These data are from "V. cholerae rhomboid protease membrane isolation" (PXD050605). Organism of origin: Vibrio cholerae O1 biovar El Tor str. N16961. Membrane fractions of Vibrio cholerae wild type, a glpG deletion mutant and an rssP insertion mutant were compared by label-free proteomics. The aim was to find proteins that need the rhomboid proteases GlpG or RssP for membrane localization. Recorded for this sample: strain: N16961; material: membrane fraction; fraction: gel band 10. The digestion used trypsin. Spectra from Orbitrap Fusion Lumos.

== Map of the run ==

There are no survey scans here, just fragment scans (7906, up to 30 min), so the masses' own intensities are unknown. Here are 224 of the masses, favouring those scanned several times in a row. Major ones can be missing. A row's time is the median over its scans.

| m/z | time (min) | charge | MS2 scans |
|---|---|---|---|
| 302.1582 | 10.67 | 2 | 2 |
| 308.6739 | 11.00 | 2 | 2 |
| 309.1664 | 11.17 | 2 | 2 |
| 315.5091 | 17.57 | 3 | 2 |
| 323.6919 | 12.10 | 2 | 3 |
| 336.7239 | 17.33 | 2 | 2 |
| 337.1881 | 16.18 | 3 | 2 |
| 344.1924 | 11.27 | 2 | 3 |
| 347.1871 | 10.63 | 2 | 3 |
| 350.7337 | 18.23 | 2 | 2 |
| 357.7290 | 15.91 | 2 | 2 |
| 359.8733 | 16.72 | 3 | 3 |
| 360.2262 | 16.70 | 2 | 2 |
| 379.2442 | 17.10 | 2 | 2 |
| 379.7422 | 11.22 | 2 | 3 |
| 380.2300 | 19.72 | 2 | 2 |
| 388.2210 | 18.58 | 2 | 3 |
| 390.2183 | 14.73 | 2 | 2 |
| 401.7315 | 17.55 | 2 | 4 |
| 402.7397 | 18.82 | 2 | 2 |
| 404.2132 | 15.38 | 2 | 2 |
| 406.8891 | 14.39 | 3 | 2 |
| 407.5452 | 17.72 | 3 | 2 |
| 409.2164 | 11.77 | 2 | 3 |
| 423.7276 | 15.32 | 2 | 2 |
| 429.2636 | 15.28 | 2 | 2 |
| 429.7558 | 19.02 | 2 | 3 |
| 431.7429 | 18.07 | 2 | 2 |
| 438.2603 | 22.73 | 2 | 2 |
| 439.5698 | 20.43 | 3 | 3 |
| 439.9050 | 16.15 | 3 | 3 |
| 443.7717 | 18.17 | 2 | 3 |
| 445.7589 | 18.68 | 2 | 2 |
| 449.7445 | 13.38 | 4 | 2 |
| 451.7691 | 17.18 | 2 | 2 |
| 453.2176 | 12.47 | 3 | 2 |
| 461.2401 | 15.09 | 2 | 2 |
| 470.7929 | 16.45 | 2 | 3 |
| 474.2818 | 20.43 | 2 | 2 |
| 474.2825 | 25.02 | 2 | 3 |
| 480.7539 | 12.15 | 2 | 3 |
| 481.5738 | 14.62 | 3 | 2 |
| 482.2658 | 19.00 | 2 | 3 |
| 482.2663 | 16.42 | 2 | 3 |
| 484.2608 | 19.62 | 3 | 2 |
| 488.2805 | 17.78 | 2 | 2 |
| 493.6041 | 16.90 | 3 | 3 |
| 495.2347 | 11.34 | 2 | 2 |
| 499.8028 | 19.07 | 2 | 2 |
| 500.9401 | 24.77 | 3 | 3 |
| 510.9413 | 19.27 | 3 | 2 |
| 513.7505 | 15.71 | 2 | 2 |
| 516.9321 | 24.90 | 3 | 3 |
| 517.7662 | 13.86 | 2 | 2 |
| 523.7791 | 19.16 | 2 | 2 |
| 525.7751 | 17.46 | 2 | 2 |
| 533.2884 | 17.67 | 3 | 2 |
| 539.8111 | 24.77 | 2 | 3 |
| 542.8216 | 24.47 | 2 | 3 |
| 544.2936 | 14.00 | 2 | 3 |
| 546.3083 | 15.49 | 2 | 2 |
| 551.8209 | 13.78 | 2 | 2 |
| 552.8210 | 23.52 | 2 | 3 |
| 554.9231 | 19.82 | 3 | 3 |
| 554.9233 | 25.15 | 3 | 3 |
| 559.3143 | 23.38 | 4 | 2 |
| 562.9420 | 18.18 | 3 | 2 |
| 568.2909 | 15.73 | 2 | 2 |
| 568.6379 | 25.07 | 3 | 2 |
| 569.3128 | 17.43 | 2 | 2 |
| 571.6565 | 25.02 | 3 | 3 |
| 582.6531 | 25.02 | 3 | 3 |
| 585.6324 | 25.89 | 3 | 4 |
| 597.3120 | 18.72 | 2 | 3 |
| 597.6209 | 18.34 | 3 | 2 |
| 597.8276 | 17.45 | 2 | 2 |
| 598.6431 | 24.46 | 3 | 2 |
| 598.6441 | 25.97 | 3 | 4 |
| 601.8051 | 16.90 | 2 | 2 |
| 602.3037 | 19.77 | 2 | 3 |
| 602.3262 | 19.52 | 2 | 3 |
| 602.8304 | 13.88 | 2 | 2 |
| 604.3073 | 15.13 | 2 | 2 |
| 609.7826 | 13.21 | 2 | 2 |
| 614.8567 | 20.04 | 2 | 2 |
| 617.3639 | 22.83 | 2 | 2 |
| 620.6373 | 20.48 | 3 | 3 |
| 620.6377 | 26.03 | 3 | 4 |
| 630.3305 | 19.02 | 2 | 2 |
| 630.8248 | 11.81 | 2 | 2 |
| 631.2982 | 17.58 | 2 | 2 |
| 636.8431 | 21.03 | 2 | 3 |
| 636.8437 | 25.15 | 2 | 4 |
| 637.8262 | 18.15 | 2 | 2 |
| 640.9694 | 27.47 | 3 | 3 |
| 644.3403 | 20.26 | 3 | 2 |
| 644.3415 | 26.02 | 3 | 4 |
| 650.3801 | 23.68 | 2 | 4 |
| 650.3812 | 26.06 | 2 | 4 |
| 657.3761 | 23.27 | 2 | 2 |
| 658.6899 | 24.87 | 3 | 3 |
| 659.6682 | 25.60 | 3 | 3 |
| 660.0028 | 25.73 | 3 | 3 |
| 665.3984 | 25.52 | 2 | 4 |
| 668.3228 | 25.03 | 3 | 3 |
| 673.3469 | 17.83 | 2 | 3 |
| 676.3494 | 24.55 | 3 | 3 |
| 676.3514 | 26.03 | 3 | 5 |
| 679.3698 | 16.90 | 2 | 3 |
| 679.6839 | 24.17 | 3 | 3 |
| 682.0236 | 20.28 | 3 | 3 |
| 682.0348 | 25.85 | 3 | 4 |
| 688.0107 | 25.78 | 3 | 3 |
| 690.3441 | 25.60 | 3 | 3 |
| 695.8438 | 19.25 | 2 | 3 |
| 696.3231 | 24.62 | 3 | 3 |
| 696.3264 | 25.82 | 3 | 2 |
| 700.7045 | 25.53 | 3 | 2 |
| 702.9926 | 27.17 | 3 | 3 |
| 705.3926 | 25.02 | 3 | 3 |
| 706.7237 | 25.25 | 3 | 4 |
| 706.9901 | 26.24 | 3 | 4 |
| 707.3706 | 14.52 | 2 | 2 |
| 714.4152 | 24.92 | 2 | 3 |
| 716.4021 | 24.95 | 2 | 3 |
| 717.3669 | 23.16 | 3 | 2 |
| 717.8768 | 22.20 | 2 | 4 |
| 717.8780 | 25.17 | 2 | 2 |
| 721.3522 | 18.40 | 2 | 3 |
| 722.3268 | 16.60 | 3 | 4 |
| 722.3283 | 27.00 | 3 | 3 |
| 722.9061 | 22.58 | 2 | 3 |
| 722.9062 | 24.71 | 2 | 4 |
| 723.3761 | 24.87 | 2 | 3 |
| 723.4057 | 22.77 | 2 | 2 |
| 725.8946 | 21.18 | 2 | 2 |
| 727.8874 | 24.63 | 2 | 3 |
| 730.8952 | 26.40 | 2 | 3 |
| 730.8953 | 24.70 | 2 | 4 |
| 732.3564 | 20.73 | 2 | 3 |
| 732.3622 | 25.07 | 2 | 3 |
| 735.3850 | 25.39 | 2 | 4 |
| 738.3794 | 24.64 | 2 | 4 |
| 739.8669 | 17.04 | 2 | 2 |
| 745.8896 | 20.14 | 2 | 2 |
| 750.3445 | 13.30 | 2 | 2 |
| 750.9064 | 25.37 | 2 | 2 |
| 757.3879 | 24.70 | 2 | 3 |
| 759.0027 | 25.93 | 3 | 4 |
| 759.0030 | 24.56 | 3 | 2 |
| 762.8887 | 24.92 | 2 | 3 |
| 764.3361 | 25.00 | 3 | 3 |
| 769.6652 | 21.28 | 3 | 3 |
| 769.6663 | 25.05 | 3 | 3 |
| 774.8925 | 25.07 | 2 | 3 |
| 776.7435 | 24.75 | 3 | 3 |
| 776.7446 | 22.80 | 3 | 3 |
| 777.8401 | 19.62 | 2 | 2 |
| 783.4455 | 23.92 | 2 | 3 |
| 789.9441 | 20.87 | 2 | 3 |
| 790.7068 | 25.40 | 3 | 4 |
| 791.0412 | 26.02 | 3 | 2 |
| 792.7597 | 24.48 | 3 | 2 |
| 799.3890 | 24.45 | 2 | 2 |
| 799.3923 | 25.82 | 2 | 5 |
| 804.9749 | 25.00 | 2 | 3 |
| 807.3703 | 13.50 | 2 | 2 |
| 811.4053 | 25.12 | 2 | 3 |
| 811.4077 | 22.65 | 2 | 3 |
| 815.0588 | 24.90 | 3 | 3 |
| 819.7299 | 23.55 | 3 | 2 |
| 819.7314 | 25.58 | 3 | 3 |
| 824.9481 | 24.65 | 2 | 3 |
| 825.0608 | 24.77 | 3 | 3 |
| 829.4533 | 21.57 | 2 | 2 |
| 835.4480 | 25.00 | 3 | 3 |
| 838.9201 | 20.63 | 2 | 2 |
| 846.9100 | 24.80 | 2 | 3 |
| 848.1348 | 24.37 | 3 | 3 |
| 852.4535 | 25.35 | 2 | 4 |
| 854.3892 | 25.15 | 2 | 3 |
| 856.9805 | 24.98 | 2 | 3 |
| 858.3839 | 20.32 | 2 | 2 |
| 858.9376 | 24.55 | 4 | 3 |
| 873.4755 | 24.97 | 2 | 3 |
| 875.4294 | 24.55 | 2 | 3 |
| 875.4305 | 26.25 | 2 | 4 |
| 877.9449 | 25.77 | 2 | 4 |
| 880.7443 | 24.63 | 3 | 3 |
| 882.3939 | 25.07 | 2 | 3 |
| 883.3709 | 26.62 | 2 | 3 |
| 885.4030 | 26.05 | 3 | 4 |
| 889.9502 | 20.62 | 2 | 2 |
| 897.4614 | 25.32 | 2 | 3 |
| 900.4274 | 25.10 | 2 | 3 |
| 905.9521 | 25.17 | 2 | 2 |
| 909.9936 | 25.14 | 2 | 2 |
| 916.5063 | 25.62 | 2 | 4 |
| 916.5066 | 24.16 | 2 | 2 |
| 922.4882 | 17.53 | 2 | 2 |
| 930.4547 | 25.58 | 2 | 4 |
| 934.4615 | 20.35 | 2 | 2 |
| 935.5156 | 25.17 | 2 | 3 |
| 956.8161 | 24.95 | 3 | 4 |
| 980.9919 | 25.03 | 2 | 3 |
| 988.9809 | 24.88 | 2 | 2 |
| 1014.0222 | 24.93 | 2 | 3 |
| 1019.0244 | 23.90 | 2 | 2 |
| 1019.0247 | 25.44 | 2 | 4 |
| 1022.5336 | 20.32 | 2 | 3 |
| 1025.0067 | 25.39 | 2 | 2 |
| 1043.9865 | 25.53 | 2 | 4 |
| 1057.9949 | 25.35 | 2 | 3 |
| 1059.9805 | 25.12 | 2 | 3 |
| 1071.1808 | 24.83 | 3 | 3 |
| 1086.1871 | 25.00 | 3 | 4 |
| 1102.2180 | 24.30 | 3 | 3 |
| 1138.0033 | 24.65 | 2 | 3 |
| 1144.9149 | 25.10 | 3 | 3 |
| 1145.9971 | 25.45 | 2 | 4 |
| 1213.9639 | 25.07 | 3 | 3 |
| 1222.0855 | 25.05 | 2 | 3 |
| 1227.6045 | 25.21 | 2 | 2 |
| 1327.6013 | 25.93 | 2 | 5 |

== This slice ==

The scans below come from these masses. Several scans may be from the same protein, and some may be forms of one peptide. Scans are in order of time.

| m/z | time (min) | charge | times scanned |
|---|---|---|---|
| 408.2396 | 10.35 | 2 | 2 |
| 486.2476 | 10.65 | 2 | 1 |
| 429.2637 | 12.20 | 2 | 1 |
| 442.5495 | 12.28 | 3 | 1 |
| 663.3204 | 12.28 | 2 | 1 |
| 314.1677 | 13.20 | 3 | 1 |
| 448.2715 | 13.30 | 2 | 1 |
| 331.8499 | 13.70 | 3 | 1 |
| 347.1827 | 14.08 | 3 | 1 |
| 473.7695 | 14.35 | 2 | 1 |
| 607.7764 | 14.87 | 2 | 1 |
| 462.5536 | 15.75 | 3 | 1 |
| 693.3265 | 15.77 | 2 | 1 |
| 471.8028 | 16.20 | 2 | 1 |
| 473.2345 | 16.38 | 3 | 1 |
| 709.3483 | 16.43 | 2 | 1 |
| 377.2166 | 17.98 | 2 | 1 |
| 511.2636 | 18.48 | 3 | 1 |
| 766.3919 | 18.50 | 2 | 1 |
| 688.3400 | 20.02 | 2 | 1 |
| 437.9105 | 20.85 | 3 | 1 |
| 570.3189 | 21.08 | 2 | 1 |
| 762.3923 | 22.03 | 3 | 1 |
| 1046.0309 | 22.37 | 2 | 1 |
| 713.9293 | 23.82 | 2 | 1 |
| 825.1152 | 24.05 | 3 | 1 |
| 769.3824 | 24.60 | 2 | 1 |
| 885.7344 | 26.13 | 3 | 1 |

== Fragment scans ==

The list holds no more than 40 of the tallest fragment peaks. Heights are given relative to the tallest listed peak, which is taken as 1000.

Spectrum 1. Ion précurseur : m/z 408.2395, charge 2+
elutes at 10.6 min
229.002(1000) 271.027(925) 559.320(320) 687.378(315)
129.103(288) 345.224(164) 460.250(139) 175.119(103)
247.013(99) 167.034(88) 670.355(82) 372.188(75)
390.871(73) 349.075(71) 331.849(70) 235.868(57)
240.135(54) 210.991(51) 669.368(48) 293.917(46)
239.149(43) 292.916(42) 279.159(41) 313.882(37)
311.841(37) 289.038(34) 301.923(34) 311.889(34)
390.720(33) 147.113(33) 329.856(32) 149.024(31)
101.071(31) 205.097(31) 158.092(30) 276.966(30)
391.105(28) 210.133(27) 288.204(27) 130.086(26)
Explained peaks: y1 +R = 175.119, y3 +VA = 345.224, y4 +D = 460.250, y5 +V = 559.320, y6 +Q = 687.378, y1-NH3 = 158.092, y6-H2O = 669.368, y6-NH3 = 670.355, b2-H2O = 239.149, b2-NH3 = 240.135, Q immonium = 101.071
Proposed peptide: KQVDVAR - 0.99
Protein: Phospho-2-dehydro-3-deoxyheptonate aldolase (VC_1507, Q9KRX6)

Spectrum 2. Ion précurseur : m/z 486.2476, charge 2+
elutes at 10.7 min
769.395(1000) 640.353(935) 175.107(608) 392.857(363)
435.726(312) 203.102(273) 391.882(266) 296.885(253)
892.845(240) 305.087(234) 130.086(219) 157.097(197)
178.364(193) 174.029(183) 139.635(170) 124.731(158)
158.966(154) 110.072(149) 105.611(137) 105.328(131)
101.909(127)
Explained peaks: y5 = 640.353, y6 +E = 769.395, y7²⁺ +T = 435.726, b2 +TT = 203.102, a2 = 175.107, H immonium = 110.072
Proposed peptide: TTESQIHR - 0.90
Protein: Phospho-2-dehydro-3-deoxyheptonate aldolase (VC_1507, Q9KRX6)

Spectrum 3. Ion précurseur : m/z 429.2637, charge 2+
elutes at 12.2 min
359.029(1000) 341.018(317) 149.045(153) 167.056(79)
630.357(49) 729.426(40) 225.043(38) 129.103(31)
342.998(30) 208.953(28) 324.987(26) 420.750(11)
Explained peaks: y5 = 630.357, y6 +V = 729.426, precursor-NH3²⁺ = 420.750
Proposed peptide: KVENIVR - 0.90
Protein: Proline--tRNA ligase (proS, Q9KTM7)

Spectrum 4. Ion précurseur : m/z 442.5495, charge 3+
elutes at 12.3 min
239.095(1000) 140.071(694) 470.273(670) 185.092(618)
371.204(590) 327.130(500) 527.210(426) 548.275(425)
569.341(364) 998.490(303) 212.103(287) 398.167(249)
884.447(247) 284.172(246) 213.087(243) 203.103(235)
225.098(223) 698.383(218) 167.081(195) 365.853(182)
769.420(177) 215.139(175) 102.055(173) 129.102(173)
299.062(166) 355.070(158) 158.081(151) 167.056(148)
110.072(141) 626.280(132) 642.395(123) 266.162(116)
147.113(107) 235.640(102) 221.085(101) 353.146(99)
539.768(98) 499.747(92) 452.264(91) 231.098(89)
Explained peaks: y1 +K = 147.113, y2 +H = 284.172, y3 +S = 371.204, y4 +V = 470.273, y4²⁺ = 235.640, y5 +V = 569.341, y6 +E = 698.383, y7 +A = 769.420, y8 +D = 884.447, y9 +N = 998.490, y9²⁺ = 499.747, y10²⁺ +P = 548.275, y10³⁺ = 365.853, b2 +ET = 231.098, y1-H2O = 129.102, y2-H2O = 266.162, y4-H2O = 452.264, y10-NH3²⁺ = 539.768, b2-H2O = 213.087, a1 = 102.055, a2 = 203.103, PN internal = 212.103, SH internal = 225.098, PND internal = 327.130, PNDA internal = 398.167, PNDAE internal = 527.210, PNDAEV internal = 626.280, H immonium = 110.072
Proposed peptide: ETPNDAEVVSHK - 0.99
Protein: Proline--tRNA ligase (proS, Q9KTM7)

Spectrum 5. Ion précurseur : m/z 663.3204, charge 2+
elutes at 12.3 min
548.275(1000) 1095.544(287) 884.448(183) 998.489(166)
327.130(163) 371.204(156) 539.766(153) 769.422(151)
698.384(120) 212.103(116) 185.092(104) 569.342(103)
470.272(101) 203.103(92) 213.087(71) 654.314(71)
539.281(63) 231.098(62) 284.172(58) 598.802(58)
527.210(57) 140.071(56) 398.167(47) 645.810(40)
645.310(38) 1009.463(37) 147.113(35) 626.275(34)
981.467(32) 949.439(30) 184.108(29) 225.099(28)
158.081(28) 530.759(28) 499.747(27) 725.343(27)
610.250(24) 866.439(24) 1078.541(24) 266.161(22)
Same neutral mass as scan 4, in a different charge state and at about the same time. Recurring here: scan 4's y4, y5, y6, y7, y8, y9, y9²⁺ and y10²⁺.
Explained peaks: y1 +K = 147.113, y2 +H = 284.172, y3 +S = 371.204, y4 +V = 470.272, y5 +V = 569.342, y6 +E = 698.384, y7 +A = 769.422, y8 +D = 884.448, y9 +N = 998.489, y9²⁺ = 499.747, y10 +P = 1095.544, y10²⁺ = 548.275, y11²⁺ +T = 598.802, b2 +ET = 231.098, y2-H2O = 266.161, y8-H2O = 866.439, y9-NH3 = 981.467, y10-NH3²⁺ = 539.766, b2-H2O = 213.087, b6-H2O = 610.250, a2 = 203.103, precursor-H2O²⁺ = 654.314, PN-CO internal = 184.108, PN internal = 212.103, SH internal = 225.099, PND internal = 327.130, PNDA internal = 398.167, PNDAE internal = 527.210, PNDAEV internal = 626.275
Proposed peptide: ETPNDAEVVSHK - 0.99
Protein: Proline--tRNA ligase (proS, Q9KTM7)

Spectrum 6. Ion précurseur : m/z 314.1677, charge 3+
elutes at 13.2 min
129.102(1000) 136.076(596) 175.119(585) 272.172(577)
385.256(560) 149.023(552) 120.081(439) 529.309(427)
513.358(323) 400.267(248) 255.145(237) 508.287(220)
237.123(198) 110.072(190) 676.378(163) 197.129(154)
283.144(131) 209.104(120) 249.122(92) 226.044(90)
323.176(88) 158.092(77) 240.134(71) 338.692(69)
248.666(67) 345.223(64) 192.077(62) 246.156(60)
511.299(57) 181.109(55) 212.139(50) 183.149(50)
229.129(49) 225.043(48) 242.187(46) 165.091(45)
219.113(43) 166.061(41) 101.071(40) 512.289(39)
Explained peaks: y1 +R = 175.119, y2 +P = 272.172, y3 +K = 400.267, y4 +E = 529.309, y5 +F = 676.378, y5²⁺ = 338.692, y1-NH3 = 158.092, y2-NH3 = 255.145, y4-H2O = 511.299, a2 = 237.123, F immonium = 120.081, Y immonium = 136.076
Proposed peptide: TYFEKPR - 0.99
Protein: Phospho-2-dehydro-3-deoxyheptonate aldolase (VC_1507, Q9KRX6)

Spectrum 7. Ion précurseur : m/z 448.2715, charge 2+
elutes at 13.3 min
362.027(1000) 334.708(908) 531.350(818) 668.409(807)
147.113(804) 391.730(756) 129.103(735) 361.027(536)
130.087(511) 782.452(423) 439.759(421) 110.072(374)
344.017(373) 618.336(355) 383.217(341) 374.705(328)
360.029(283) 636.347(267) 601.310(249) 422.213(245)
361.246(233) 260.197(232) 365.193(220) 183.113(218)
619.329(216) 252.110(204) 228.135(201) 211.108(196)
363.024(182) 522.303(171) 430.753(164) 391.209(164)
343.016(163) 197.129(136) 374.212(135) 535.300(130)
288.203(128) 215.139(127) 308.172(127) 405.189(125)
Explained peaks: y1 +K = 147.113, y2 +L = 260.197, y3 +T = 361.246, y5 +GI = 531.350, y6 +H = 668.409, y6²⁺ = 334.708, y7 +N = 782.452, y7²⁺ = 391.730, b2 +IN = 228.135, b3 +H = 365.193, b4 +G = 422.213, b5 +I = 535.300, b6 +T = 636.347, y1-H2O = 129.103, y1-NH3 = 130.087, y7-NH3²⁺ = 383.217, b2-NH3 = 211.108, b4-NH3 = 405.189, b6-H2O = 618.336, precursor-NH3²⁺ = 439.759, IT-H2O internal = 197.129, IT internal = 215.139, NH internal = 252.110, HGI internal = 308.172, H immonium = 110.072
Proposed peptide: INHGITLK - 0.99
Protein: Uncharacterized protein (VC_1443, Q9KS18)

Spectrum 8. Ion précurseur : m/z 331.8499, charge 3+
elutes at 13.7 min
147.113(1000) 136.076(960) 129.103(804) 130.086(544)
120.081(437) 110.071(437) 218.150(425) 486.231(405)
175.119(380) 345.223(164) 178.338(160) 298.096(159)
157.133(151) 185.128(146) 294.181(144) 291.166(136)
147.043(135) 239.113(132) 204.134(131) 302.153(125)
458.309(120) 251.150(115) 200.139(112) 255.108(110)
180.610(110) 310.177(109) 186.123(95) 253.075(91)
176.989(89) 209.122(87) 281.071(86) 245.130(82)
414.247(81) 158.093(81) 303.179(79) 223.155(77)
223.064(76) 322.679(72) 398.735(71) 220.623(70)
Explained peaks: y1 +K = 147.113, y2 +Y = 310.177, b4 = 486.231, y1-H2O = 129.103, y1-NH3 = 130.086, b2-NH3 = 255.108, Y immonium = 136.076
Proposed peptide: DRVDVVYK - 0.90
Protein: Oxidative stress defense protein (VC_0483, Q9KUN2)

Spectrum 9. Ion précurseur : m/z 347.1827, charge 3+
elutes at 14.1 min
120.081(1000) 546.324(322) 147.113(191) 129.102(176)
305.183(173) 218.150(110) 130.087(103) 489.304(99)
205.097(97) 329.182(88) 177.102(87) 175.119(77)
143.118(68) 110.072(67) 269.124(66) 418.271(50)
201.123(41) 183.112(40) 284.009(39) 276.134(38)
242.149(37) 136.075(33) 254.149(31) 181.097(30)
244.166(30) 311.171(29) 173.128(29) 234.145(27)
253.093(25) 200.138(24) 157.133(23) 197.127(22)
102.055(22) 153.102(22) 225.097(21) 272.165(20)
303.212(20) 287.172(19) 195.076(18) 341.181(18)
Explained peaks: nothing assigned
Proposed peptide: unassigned

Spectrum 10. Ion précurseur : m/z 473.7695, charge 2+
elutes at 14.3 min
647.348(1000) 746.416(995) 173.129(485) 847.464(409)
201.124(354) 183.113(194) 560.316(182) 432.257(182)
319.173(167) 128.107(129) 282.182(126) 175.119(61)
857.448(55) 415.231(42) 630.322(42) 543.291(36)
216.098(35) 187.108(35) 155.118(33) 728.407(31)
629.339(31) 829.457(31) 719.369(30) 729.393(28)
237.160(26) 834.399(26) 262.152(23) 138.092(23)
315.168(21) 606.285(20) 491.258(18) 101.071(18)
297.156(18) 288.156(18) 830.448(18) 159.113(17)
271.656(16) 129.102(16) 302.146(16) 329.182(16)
Explained peaks: y1 +R = 175.119, y2 +S = 262.152, y3 +G = 319.173, y4 +L = 432.257, y5 +Q = 560.316, y6 +S = 647.348, y7 +V = 746.416, y8 +T = 847.464, b2 +VT = 201.124, y3-NH3 = 302.146, y4-NH3 = 415.231, y5-NH3 = 543.291, y5-H2O²⁺ = 271.656, y6-H2O = 629.339, y6-NH3 = 630.322, y7-H2O = 728.407, y7-NH3 = 729.393, y8-H2O = 829.457, b2-H2O = 183.113, b3-H2O = 282.182, a2 = 173.129, VS-CO internal = 159.113, VS internal = 187.108, SQ internal = 216.098, TVS internal = 288.156, VSQ-H2O internal = 297.156, VSQ internal = 315.168, SQL internal = 329.182, Q immonium = 101.071
Proposed peptide: VTVSQLGSR - 0.99
Protein: Uncharacterized protein (VC_1443, Q9KS18)

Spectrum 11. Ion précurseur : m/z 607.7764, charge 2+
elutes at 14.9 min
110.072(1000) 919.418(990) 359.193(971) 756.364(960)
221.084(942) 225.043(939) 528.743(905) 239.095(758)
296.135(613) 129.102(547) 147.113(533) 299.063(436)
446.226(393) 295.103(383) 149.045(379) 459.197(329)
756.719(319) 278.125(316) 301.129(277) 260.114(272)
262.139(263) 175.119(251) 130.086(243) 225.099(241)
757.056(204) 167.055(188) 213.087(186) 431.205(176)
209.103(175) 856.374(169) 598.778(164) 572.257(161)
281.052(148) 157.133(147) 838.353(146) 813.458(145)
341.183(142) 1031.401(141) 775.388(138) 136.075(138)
Explained peaks: y1 +K = 147.113, y2 +D = 262.139, y3 +P = 359.193, y4 +S = 446.226, y6 +FY = 756.364, y7 +Y = 919.418, y8²⁺ +H = 528.743, y9²⁺ +S = 572.257, b3 +ASH = 296.135, b4 +Y = 459.197, y1-H2O = 129.102, y1-NH3 = 130.086, y3-H2O = 341.183, b3-H2O = 278.125, b7-H2O = 838.353, a4 = 431.205, precursor-H2O²⁺ = 598.778, PD internal = 213.087, SH internal = 225.099, HY internal = 301.129, H immonium = 110.072, Y immonium = 136.075
Proposed peptide: ASHYFYSPDK - 0.99
Protein: Phospho-2-dehydro-3-deoxyheptonate aldolase (VC_1507, Q9KRX6)

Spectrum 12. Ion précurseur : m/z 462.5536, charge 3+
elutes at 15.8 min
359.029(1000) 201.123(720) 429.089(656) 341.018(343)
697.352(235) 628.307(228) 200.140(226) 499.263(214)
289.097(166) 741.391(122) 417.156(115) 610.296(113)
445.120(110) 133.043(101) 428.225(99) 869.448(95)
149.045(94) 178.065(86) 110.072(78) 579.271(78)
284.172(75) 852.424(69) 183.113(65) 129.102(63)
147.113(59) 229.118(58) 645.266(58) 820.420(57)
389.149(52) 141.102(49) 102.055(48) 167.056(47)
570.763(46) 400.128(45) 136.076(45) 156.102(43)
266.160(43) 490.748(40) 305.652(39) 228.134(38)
Explained peaks: y1 +K = 147.113, y2 +H = 284.172, y4 +GS = 428.225, y5 +A = 499.263, y6 +E = 628.307, y7 +I = 741.391, y8 +Q = 869.448, y10²⁺ +C[+57.0215]Q = 579.271, b2 +DI = 229.118, b3 +C[+57.0215] = 389.149, b5 +QQ = 645.266, y1-H2O = 129.102, y2-H2O = 266.160, y6-H2O = 610.296, y6-H2O²⁺ = 305.652, y8-NH3 = 852.424, y9-NH3²⁺ = 490.748, y10-NH3²⁺ = 570.763, a2 = 201.123, C[+57.0215]QQ internal = 417.156, E immonium = 102.055, H immonium = 110.072, C(cam) immonium = 133.043
Proposed peptide: DIC[+57.0215]QQIEAGSHK - 0.99
Protein: Phospho-2-dehydro-3-deoxyheptonate aldolase (VC_1507, Q9KRX6)

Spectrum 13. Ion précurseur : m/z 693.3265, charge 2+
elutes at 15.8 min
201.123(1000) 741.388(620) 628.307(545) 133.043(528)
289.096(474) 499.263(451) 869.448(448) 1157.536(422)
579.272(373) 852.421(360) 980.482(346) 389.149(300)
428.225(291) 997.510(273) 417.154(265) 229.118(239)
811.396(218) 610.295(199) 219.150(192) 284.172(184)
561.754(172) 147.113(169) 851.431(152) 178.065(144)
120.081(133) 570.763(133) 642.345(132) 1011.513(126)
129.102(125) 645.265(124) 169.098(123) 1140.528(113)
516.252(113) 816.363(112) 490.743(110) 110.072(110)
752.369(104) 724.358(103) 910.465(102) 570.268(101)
The same neutral mass as scan 12, in a different charge state and at about the same time. Recurring here: scan 12's y1, y2, y4, y5, y6, y7, y8 and y10²⁺.
Explained peaks: y1 +K = 147.113, y2 +H = 284.172, y4 +GS = 428.225, y5 +A = 499.263, y6 +E = 628.307, y7 +I = 741.388, y8 +Q = 869.448, y9 +Q = 997.510, y10 +C[+57.0215] = 1157.536, y10²⁺ = 579.272, b2 +DI = 229.118, b3 +C[+57.0215] = 389.149, b5 +QQ = 645.265, y1-H2O = 129.102, y6-H2O = 610.295, y7-NH3 = 724.358, y8-H2O = 851.431, y8-NH3 = 852.421, y9-NH3 = 980.482, y9-NH3²⁺ = 490.743, y10-H2O²⁺ = 570.268, y10-NH3²⁺ = 570.763, a2 = 201.123, C[+57.0215]Q internal = 289.096, C[+57.0215]QQ internal = 417.154, H immonium = 110.072, C(cam) immonium = 133.043
Proposed peptide: DIC[+57.0215]QQIEAGSHK - 0.99
Protein: Phospho-2-dehydro-3-deoxyheptonate aldolase (VC_1507, Q9KRX6)

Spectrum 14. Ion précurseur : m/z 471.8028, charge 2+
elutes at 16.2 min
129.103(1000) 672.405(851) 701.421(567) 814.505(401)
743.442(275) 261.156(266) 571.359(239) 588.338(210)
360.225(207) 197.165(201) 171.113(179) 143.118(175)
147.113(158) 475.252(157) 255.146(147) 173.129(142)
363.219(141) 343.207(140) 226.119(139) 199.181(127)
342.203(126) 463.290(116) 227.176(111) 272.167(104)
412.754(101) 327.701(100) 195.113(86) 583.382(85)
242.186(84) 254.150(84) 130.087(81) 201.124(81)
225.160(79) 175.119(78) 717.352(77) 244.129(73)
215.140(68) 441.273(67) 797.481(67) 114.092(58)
Explained peaks: y1 +K = 147.113, y2 +N = 261.156, y3 +V = 360.225, y4 +D = 475.252, y5 +L = 588.338, y6 +L = 701.421, y7 +L = 814.505, b2 +KL = 242.186, b5 +LLD = 583.382, y1-H2O = 129.103, y1-NH3 = 130.087, y2-NH3 = 244.129, y7-NH3 = 797.481, b2-NH3 = 225.160, precursor-NH3²⁺ = 463.290, LLD internal = 342.203, LLDV internal = 441.273
Proposed peptide: KLLLDVNK - 0.99
Protein: Phospho-2-dehydro-3-deoxyheptonate aldolase (VC_1507, Q9KRX6)

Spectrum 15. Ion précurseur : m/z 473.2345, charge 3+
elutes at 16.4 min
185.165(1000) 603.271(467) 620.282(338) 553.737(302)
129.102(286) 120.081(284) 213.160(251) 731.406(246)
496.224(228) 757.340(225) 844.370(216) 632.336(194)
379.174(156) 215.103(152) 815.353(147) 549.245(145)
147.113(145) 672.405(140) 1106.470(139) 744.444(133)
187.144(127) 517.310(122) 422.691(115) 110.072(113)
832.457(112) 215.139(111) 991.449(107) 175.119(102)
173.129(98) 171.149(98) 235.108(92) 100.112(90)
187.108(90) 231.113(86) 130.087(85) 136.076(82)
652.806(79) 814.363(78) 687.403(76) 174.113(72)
Explained peaks: y1 +K = 147.113, y4 +NC[+57.0215]Q = 549.245, y5 +A = 620.282, y6 +H = 757.340, y6²⁺ = 379.174, y7 +S = 844.370, y7²⁺ = 422.691, y8 +F = 991.449, y8²⁺ = 496.224, y9 +D = 1106.470, y9²⁺ = 553.737, y10²⁺ +V = 603.271, y11²⁺ +V = 652.806, b2 +LV = 213.160, y1-H2O = 129.102, y1-NH3 = 130.087, a2 = 185.165, VD-CO internal = 187.108, VD internal = 215.103, FS internal = 235.108, H immonium = 110.072, F immonium = 120.081
Proposed peptide: LVVDFSHANC[+57.0215]QK - 0.99
Protein: Phospho-2-dehydro-3-deoxyheptonate aldolase (VC_1507, Q9KRX6)

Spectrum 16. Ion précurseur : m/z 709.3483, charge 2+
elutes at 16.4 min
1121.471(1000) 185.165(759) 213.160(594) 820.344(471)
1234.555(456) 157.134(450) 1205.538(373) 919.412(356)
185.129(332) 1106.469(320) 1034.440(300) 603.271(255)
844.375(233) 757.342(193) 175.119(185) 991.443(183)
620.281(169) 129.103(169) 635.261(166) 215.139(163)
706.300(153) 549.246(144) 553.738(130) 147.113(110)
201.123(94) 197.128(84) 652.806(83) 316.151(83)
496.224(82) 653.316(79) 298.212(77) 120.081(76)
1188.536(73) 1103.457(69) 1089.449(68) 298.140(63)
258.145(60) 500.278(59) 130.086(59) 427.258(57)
The same neutral mass as scan 15, at another charge and at about the same time. Recurring here: that scan's y6, y7, y8, y8²⁺, y9, y9²⁺, y10²⁺ and y11²⁺.
Explained peaks: y1 +K = 147.113, y4 +NC[+57.0215]Q = 549.246, y5 +A = 620.281, y6 +H = 757.342, y7 +S = 844.375, y8 +F = 991.443, y8²⁺ = 496.224, y9 +D = 1106.469, y9²⁺ = 553.738, y10 +V = 1205.538, y10²⁺ = 603.271, y11²⁺ +V = 652.806, b2 +LV = 213.160, b4 +VD = 427.258, y1-H2O = 129.103, y1-NH3 = 130.086, y2-NH3 = 258.145, y9-NH3 = 1089.449, a2 = 185.165, F immonium = 120.081
Proposed peptide: LVVDFSHANC[+57.0215]QK - 0.99
Protein: Phospho-2-dehydro-3-deoxyheptonate aldolase (VC_1507, Q9KRX6)

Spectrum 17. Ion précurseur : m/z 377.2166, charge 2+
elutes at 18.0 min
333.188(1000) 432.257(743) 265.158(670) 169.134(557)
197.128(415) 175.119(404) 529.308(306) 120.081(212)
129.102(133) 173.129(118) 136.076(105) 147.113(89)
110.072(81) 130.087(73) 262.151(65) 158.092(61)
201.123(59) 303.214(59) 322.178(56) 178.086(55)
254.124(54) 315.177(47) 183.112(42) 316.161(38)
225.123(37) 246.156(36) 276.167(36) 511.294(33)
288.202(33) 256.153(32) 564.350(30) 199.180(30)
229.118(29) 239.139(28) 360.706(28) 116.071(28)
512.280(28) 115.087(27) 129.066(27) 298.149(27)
Explained peaks: y1 +R = 175.119, y2 +T = 276.167, y3 +G = 333.188, y4 +V = 432.257, y5 +P = 529.308, y5²⁺ = 265.158, b2 +[-17.0265]-QL = 225.123, b3 +P = 322.178, y1-NH3 = 158.092, y3-H2O = 315.177, y3-NH3 = 316.161, y5-H2O = 511.294, y5-NH3 = 512.280, y5-H2O²⁺ = 256.153, a2 = 197.128
Proposed peptide: [-17.0265]-QLPVGTR - 0.99
Protein: Flagellar protein (VC_2124, Q9KQ77)

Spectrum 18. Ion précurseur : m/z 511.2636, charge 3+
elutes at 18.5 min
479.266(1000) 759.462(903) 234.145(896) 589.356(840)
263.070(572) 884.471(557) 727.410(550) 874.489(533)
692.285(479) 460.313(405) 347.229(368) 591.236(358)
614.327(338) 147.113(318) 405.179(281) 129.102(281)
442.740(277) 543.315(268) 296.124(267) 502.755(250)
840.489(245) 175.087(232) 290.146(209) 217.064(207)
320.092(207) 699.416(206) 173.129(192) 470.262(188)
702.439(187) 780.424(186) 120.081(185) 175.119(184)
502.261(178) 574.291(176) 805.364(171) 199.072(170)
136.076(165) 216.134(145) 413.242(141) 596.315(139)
Explained peaks: y1 +R = 175.119, y2 +D = 290.146, y5 +GED = 591.236, y5²⁺ = 296.124, y6 +T = 692.285, y7 +L = 805.364, b5 = 614.327, b6 +I = 727.410, b7 +L = 840.489, b5-H2O = 596.315, a6 = 699.416
Proposed peptide: RQIESILTGEDDR - 0.99
Protein: Phospho-2-dehydro-3-deoxyheptonate aldolase (VC_1507, Q9KRX6)

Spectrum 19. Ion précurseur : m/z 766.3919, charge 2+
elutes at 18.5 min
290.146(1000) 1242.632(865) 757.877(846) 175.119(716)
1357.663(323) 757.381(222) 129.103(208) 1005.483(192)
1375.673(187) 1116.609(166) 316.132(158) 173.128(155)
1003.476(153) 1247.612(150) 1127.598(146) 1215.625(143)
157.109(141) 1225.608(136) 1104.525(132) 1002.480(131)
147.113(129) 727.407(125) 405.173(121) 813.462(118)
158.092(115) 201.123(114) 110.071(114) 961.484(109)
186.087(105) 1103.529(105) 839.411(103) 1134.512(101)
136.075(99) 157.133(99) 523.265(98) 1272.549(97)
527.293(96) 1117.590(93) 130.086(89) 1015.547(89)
Same neutral mass as scan 18, in a different charge state and at about the same time. Recurring here: scan 18's b6, y1 and y2.
Explained peaks: y1 +R = 175.119, y2 +D = 290.146, y3 +D = 405.173, y9 = 1005.483, y11 +IE = 1247.612, y12 +Q = 1375.673, b4 = 527.293, b6 +SI = 727.407, b10 = 1127.598, b11 +D = 1242.632, b12 +D = 1357.663, y1-H2O = 157.109, y1-NH3 = 158.092, b11-NH3 = 1225.608, precursor-H2O²⁺ = 757.381, precursor-NH3²⁺ = 757.877, SI-CO internal = 173.128, SI internal = 201.123
Proposed peptide: RQIESILTGEDDR - 0.99
Protein: Phospho-2-dehydro-3-deoxyheptonate aldolase (VC_1507, Q9KRX6)

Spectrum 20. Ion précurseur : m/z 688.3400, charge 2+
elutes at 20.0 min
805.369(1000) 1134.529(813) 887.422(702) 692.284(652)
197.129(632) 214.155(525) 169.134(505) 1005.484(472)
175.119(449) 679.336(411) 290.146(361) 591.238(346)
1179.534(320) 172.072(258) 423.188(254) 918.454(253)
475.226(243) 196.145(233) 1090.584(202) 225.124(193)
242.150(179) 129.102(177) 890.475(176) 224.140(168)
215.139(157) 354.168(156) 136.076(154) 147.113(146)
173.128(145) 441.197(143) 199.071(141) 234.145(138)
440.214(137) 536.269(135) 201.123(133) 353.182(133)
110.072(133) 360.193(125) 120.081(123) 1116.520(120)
Against scan 18, this peptide measures about 156.10 Da lighter. Shared peaks include that scan's y1, y2, y5, y6 and y7.
Explained peaks: y1 +R = 175.119, y2 +D = 290.146, y5 +GED = 591.238, y6 +T = 692.284, y7 +L = 805.369, y8 +I = 918.454, y9 +S = 1005.484, y10 +E = 1134.529, b2 +QI = 242.150, y10-H2O = 1116.520, b2-H2O = 224.140, b2-NH3 = 225.124, b3-H2O = 353.182, b3-NH3 = 354.168, b4-H2O = 440.214, b4-NH3 = 441.197, a2 = 214.155, precursor-H2O²⁺ = 679.336, SI-CO internal = 173.128, LT-H2O internal = 197.129, SI internal = 201.123, LT internal = 215.139
Proposed peptide: QIESILTGEDDR - 0.99
Protein: Phospho-2-dehydro-3-deoxyheptonate aldolase (VC_1507, Q9KRX6)

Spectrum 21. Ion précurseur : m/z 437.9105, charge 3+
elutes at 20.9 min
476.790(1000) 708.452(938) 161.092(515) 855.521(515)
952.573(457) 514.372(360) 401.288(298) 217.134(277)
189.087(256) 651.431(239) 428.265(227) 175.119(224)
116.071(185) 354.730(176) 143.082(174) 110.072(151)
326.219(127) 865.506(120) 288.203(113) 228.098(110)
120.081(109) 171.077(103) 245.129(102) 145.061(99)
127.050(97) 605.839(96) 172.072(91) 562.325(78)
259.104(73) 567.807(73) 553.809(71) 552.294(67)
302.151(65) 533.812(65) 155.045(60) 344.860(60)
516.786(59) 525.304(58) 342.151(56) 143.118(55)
Explained peaks: y1 +R = 175.119, y2 +L = 288.203, y3 +I = 401.288, y4 +I = 514.372, y5 +H = 651.431, y5²⁺ = 326.219, y6 +G = 708.452, y6²⁺ = 354.730, y7 +F = 855.521, y7²⁺ = 428.265, y8 +P = 952.573, y8²⁺ = 476.790, y9²⁺ +N = 533.812, y10²⁺ +G = 562.325, y11²⁺ +S = 605.839, b2 +TS = 189.087, y9-NH3²⁺ = 525.304, y10-NH3²⁺ = 553.809, b2-H2O = 171.077, b3-H2O = 228.098, a2 = 161.092, SG-H2O internal = 127.050, SG internal = 145.061, GN internal = 172.072, PF-CO internal = 217.134, PF internal = 245.129, SGN internal = 259.104, PFG internal = 302.151, PFGHI internal = 552.294, H immonium = 110.072, F immonium = 120.081
Proposed peptide: TSGNPFGHIILR - 0.99
Protein: Phospho-2-dehydro-3-deoxyheptonate aldolase (VC_1507, Q9KRX6)

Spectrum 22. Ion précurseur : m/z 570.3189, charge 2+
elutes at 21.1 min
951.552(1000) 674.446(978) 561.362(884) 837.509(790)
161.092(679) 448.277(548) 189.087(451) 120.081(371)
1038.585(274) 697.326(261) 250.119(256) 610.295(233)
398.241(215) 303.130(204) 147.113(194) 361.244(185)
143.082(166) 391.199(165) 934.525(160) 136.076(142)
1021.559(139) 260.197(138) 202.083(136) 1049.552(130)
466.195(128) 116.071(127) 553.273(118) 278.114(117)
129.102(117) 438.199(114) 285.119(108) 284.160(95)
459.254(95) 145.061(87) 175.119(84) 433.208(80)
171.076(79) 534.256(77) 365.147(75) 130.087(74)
Explained peaks: y1 +K = 147.113, y2 +L = 260.197, y3 +T = 361.244, y4 +S = 448.277, y5 +L = 561.362, y6 +L = 674.446, y7 +Y = 837.509, y8 +N = 951.552, y9 +S = 1038.585, b2 +TS = 189.087, b3 +N = 303.130, b4 +Y = 466.195, y1-H2O = 129.102, y1-NH3 = 130.087, y8-NH3 = 934.525, y9-NH3 = 1021.559, b2-H2O = 171.076, b3-H2O = 285.119, a2 = 161.092, a4 = 438.199, SN internal = 202.083, NY-CO internal = 250.119, NY internal = 278.114, SNY internal = 365.147, NYL internal = 391.199, Y immonium = 136.076
Proposed peptide: TSNYLLSTLK - 0.99
Protein: Proline--tRNA ligase (proS, Q9KTM7)

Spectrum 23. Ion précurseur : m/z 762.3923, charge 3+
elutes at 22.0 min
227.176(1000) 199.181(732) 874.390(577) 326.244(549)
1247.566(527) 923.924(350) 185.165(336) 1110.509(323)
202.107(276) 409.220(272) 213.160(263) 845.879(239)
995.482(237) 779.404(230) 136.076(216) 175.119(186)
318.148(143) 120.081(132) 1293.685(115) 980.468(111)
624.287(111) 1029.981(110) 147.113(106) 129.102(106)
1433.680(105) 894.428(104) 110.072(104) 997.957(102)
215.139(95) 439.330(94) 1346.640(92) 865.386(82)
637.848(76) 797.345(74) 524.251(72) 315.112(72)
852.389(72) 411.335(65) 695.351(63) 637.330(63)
Explained peaks: y1 +R = 175.119, y3 +YA = 409.220, y4 +D = 524.251, y5 +L = 637.330, y7 +AA = 779.404, y8 +D = 894.428, y9 +T = 995.482, y10 +D = 1110.509, y11 +H = 1247.566, y11²⁺ = 624.287, y12 +V = 1346.640, y13 +S = 1433.680, y14²⁺ +C[+57.0215] = 797.345, y15²⁺ +P = 845.879, y16²⁺ +G = 874.390, y17²⁺ +V = 923.924, y18²⁺ +I = 980.468, b2 +LL = 227.176, b3 +V = 326.244, b4 +I = 439.330, y16-H2O²⁺ = 865.386, a2 = 199.181, a4 = 411.335, LV-CO internal = 185.165, LV internal = 213.160, GPC[+57.0215] internal = 315.112, H immonium = 110.072, Y immonium = 136.076
Proposed peptide: LLVIVGPC[+57.0215]SVHDTDAALDYAR - 0.50; or LLVIVGPC[+57.0215]SVHDTDAAIDYAR - 0.50
I/L variants: identical fragment masses.
Protein: Phospho-2-dehydro-3-deoxyheptonate aldolase (VC_1507, Q9KRX6)

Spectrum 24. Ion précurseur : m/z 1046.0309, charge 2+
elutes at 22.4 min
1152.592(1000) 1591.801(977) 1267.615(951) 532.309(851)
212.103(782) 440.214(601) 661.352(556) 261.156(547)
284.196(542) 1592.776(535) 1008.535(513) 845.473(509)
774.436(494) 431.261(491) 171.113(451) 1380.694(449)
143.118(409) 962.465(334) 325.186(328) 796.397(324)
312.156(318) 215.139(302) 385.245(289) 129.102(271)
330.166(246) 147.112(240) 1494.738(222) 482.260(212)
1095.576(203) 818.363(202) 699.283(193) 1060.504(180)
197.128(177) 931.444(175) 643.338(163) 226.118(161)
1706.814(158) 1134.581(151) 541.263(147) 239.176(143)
Explained peaks: y1 +K = 147.112, y2 +N = 261.156, y4 +GL = 431.261, y5 +T = 532.309, y6 +E = 661.352, y7 +L = 774.436, y8 +A = 845.473, y9 +Y = 1008.535, y10 +S = 1095.576, y11 +G = 1152.592, y12 +D = 1267.615, y13 +L = 1380.694, y14 +N = 1494.738, y15 +P = 1591.801, y15²⁺ = 796.397, y16 +D = 1706.814, b2 +GL = 171.113, b3 +I = 284.196, b4 +T = 385.245, y1-H2O = 129.102, y6-H2O = 643.338, y11-H2O = 1134.581, b5-H2O = 482.260, a2 = 143.118, IT-H2O internal = 197.128, PN internal = 212.103, IT internal = 215.139, ITD-H2O internal = 312.156, PNL internal = 325.186, ITD internal = 330.166, DPNL internal = 440.214
Proposed peptide: GLITDPNLDGSYALETGLNK - 0.99
Protein: Phospho-2-dehydro-3-deoxyheptonate aldolase (VC_1507, Q9KRX6)

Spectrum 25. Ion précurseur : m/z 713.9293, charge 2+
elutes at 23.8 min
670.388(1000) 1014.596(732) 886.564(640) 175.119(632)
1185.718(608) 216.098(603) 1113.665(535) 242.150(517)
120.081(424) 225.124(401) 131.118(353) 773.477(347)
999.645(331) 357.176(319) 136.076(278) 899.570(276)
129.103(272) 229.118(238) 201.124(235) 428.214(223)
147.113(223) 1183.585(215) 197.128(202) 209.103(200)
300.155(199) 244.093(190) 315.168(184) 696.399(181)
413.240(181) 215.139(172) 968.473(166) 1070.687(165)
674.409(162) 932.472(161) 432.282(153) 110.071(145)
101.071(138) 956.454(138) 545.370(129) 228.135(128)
Explained peaks: y1 +K = 147.113, y4 +TAL = 432.282, y5 +L = 545.370, y6 +E = 674.409, y7 +V = 773.477, y8 +I = 886.564, y9 +I = 999.645, y10 +A = 1070.687, y11 +D = 1185.718, b2 +LQ = 242.150, b3 +D = 357.176, b4 +A = 428.214, y1-H2O = 129.103, b2-NH3 = 225.124, DAI internal = 300.155, DAII internal = 413.240, Q immonium = 101.071
Proposed peptide: LQDAIIVELTALK - 0.99
Protein: DUF2489 domain-containing protein (VC_0115, Q9KVM6)
Probable co-eluting peptide: TNVVDGQLTIIVR, charge 2, m/z 714.41; its peaks: y1 = 175.119, b2 = 216.098, b3 = 315.168, y8 = 899.570, y9 = 1014.596, y10 = 1113.665

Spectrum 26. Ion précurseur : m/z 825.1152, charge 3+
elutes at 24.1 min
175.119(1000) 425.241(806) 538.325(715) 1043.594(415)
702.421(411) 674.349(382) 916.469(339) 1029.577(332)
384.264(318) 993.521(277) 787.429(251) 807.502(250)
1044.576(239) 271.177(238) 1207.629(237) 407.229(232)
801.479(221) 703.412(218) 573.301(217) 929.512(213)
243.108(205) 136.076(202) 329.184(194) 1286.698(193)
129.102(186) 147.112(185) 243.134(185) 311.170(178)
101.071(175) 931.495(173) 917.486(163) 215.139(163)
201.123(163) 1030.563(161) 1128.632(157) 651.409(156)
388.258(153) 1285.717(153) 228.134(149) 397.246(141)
Explained peaks: y1 +K = 147.112, y3 +QL = 388.258, y6 +NSI = 702.421, y7 +V = 801.479, y9 +NQ = 1043.594, b2 +LN = 228.134, b8 = 931.495, b9 +L = 1044.576, y1-H2O = 129.102, SIQ-H2O internal = 311.170, SIQ internal = 329.184, Q immonium = 101.071, Y immonium = 136.076
Proposed peptide: LNQYLDIALESGINQVNSIQLK - 0.90
Protein: Oxidative stress defense protein (VC_0483, Q9KUN2)
Probable co-eluting peptide: HSIM[+15.9949]ENQMDGSVVLEITAETPR, charge 3, m/z 825.06; its peaks: y1 = 175.119, y5 = 573.301, y6 = 674.349, y7 = 787.429, y10 = 1128.632

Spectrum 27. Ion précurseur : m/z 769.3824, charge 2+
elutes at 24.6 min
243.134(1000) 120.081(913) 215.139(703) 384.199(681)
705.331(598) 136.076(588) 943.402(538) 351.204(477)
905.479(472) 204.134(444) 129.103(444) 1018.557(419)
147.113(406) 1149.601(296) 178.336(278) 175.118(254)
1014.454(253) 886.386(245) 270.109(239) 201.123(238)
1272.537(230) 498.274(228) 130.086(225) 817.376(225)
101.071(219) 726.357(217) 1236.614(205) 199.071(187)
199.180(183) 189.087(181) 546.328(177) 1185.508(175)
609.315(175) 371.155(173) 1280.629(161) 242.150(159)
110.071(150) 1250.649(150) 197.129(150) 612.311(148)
Explained peaks: y1 +K = 147.113, y5 = 546.328, y8 +DML = 905.479, y9 +L = 1018.557, y10 +M = 1149.601, y11 +T = 1250.649, y1-H2O = 129.103, y1-NH3 = 130.086, b2-H2O = 199.071, b3-H2O = 270.109, b4-H2O = 371.155, a2 = 189.087, Q immonium = 101.071
Proposed peptide: DTATMLDMLAQSIK - 0.90
Protein: Phospho-2-dehydro-3-deoxyheptonate aldolase (VC_1507, Q9KRX6)
Probable co-eluting peptide: LEIGEQM[+15.9949]M[+15.9949]ASGNAGC[+57.0215]NNFFGK, charge 3, m/z 769.66; its peaks: y2 = 204.134, b2 = 243.134, y3 = 351.204, y4 = 498.274, y5 = 612.311, y6 = 726.357, b7 = 817.376, y7 = 886.386, y11 = 1185.508, y12 = 1272.537

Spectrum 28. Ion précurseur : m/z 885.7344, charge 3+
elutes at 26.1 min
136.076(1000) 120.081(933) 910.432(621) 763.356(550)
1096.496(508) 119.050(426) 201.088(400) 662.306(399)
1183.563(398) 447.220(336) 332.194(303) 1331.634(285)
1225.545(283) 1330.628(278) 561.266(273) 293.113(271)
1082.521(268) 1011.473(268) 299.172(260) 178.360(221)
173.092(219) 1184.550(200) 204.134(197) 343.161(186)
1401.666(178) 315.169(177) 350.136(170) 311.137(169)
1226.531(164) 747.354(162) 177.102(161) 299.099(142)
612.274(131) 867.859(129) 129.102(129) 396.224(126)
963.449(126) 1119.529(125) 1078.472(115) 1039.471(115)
Explained peaks: nothing assigned
Proposed peptide: none found
Part of the spectrum fits: AEINDSLYGVGFYEGEFTTNDQGK, charge 3, m/z 885.40; its peaks: b2 = 201.088, y2 = 204.134, y3 = 332.194, y4 = 447.220, y5 = 561.266, y6 = 662.306, y7 = 763.356, y8 = 910.432, y9 = 1039.471, y10 = 1096.496, b11 = 1119.529

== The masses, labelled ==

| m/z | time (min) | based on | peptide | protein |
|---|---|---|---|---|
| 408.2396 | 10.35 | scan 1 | KQVDVAR | Phospho-2-dehydro-3-deoxyheptonate aldolase (Q9KRX6) |
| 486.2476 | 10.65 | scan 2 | TTESQIHR | Phospho-2-dehydro-3-deoxyheptonate aldolase (Q9KRX6) |
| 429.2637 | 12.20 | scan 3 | KVENIVR | proS |
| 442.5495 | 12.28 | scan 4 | ETPNDAEVVSHK | proS |
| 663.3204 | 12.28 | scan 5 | ETPNDAEVVSHK | proS |
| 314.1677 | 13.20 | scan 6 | TYFEKPR | Phospho-2-dehydro-3-deoxyheptonate aldolase (Q9KRX6) |
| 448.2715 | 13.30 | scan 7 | INHGITLK | Uncharacterized protein (Q9KS18) |
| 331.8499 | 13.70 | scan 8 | DRVDVVYK | Oxidative stress defense protein (Q9KUN2) |
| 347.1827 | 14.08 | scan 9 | unlabelled | - |
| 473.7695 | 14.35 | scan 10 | VTVSQLGSR | Uncharacterized protein (Q9KS18) |
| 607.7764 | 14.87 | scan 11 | ASHYFYSPDK | Phospho-2-dehydro-3-deoxyheptonate aldolase (Q9KRX6) |
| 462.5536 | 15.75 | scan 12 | DIC[+57.0215]QQIEAGSHK | Phospho-2-dehydro-3-deoxyheptonate aldolase (Q9KRX6) |
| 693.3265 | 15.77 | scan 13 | DIC[+57.0215]QQIEAGSHK | Phospho-2-dehydro-3-deoxyheptonate aldolase (Q9KRX6) |
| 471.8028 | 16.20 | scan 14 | KLLLDVNK | Phospho-2-dehydro-3-deoxyheptonate aldolase (Q9KRX6) |
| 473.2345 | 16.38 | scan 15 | LVVDFSHANC[+57.0215]QK | Phospho-2-dehydro-3-deoxyheptonate aldolase (Q9KRX6) |
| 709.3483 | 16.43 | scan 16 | LVVDFSHANC[+57.0215]QK | Phospho-2-dehydro-3-deoxyheptonate aldolase (Q9KRX6) |
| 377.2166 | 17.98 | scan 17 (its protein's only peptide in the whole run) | [-17.0265]-QLPVGTR | Flagellar protein (Q9KQ77) (rests on one peptide) |
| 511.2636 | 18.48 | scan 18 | RQIESILTGEDDR | Phospho-2-dehydro-3-deoxyheptonate aldolase (Q9KRX6) |
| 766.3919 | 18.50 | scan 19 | RQIESILTGEDDR | Phospho-2-dehydro-3-deoxyheptonate aldolase (Q9KRX6) |
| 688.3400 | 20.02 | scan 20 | QIESILTGEDDR | Phospho-2-dehydro-3-deoxyheptonate aldolase (Q9KRX6) |
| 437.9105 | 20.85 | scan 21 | TSGNPFGHIILR | Phospho-2-dehydro-3-deoxyheptonate aldolase (Q9KRX6) |
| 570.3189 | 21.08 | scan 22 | TSNYLLSTLK | proS |
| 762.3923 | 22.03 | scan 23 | LLVIVGPC[+57.0215]SVHDTDAALDYAR (I or L uncertain) | Phospho-2-dehydro-3-deoxyheptonate aldolase (Q9KRX6) |
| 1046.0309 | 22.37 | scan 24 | GLITDPNLDGSYALETGLNK | Phospho-2-dehydro-3-deoxyheptonate aldolase (Q9KRX6) |
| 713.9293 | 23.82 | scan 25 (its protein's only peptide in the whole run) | LQDAIIVELTALK | DUF2489 domain-containing protein (Q9KVM6) (rests on one peptide) |
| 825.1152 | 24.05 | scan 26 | LNQYLDIALESGINQVNSIQLK | Oxidative stress defense protein (Q9KUN2) |
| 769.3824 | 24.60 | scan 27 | DTATMLDMLAQSIK | Phospho-2-dehydro-3-deoxyheptonate aldolase (Q9KRX6) |
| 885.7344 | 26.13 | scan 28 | unlabelled | - |

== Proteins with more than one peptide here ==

- Scans 1, 2, 6, 11, 12, 13, 14, 15, 16, 18, 19, 20, 21, 23, 24 and 27: 13 peptides of Phospho-2-dehydro-3-deoxyheptonate aldolase (VC_1507, Q9KRX6). These scans cover residues 83-116, 135-141, 148-167, 170-177, 208-215, 247-256, 265-276, 305-316, 320-338 and 376-389 of its 395 residues.
- Scans 3, 4, 5 and 22: 3 peptides of Proline--tRNA ligase (proS, Q9KTM7). These scans cover residues 3-24 and 52-58 of its 571 residues.
- Scans 7 and 10: 2 peptides of Uncharacterized protein (VC_1443, Q9KS18). These scans cover residues 63-71 and 114-121 of its 126 residues.
- Scans 8 and 26: 2 peptides of Oxidative stress defense protein (VC_0483, Q9KUN2). These scans cover residues 131-152 and 228-235 of its 238 residues.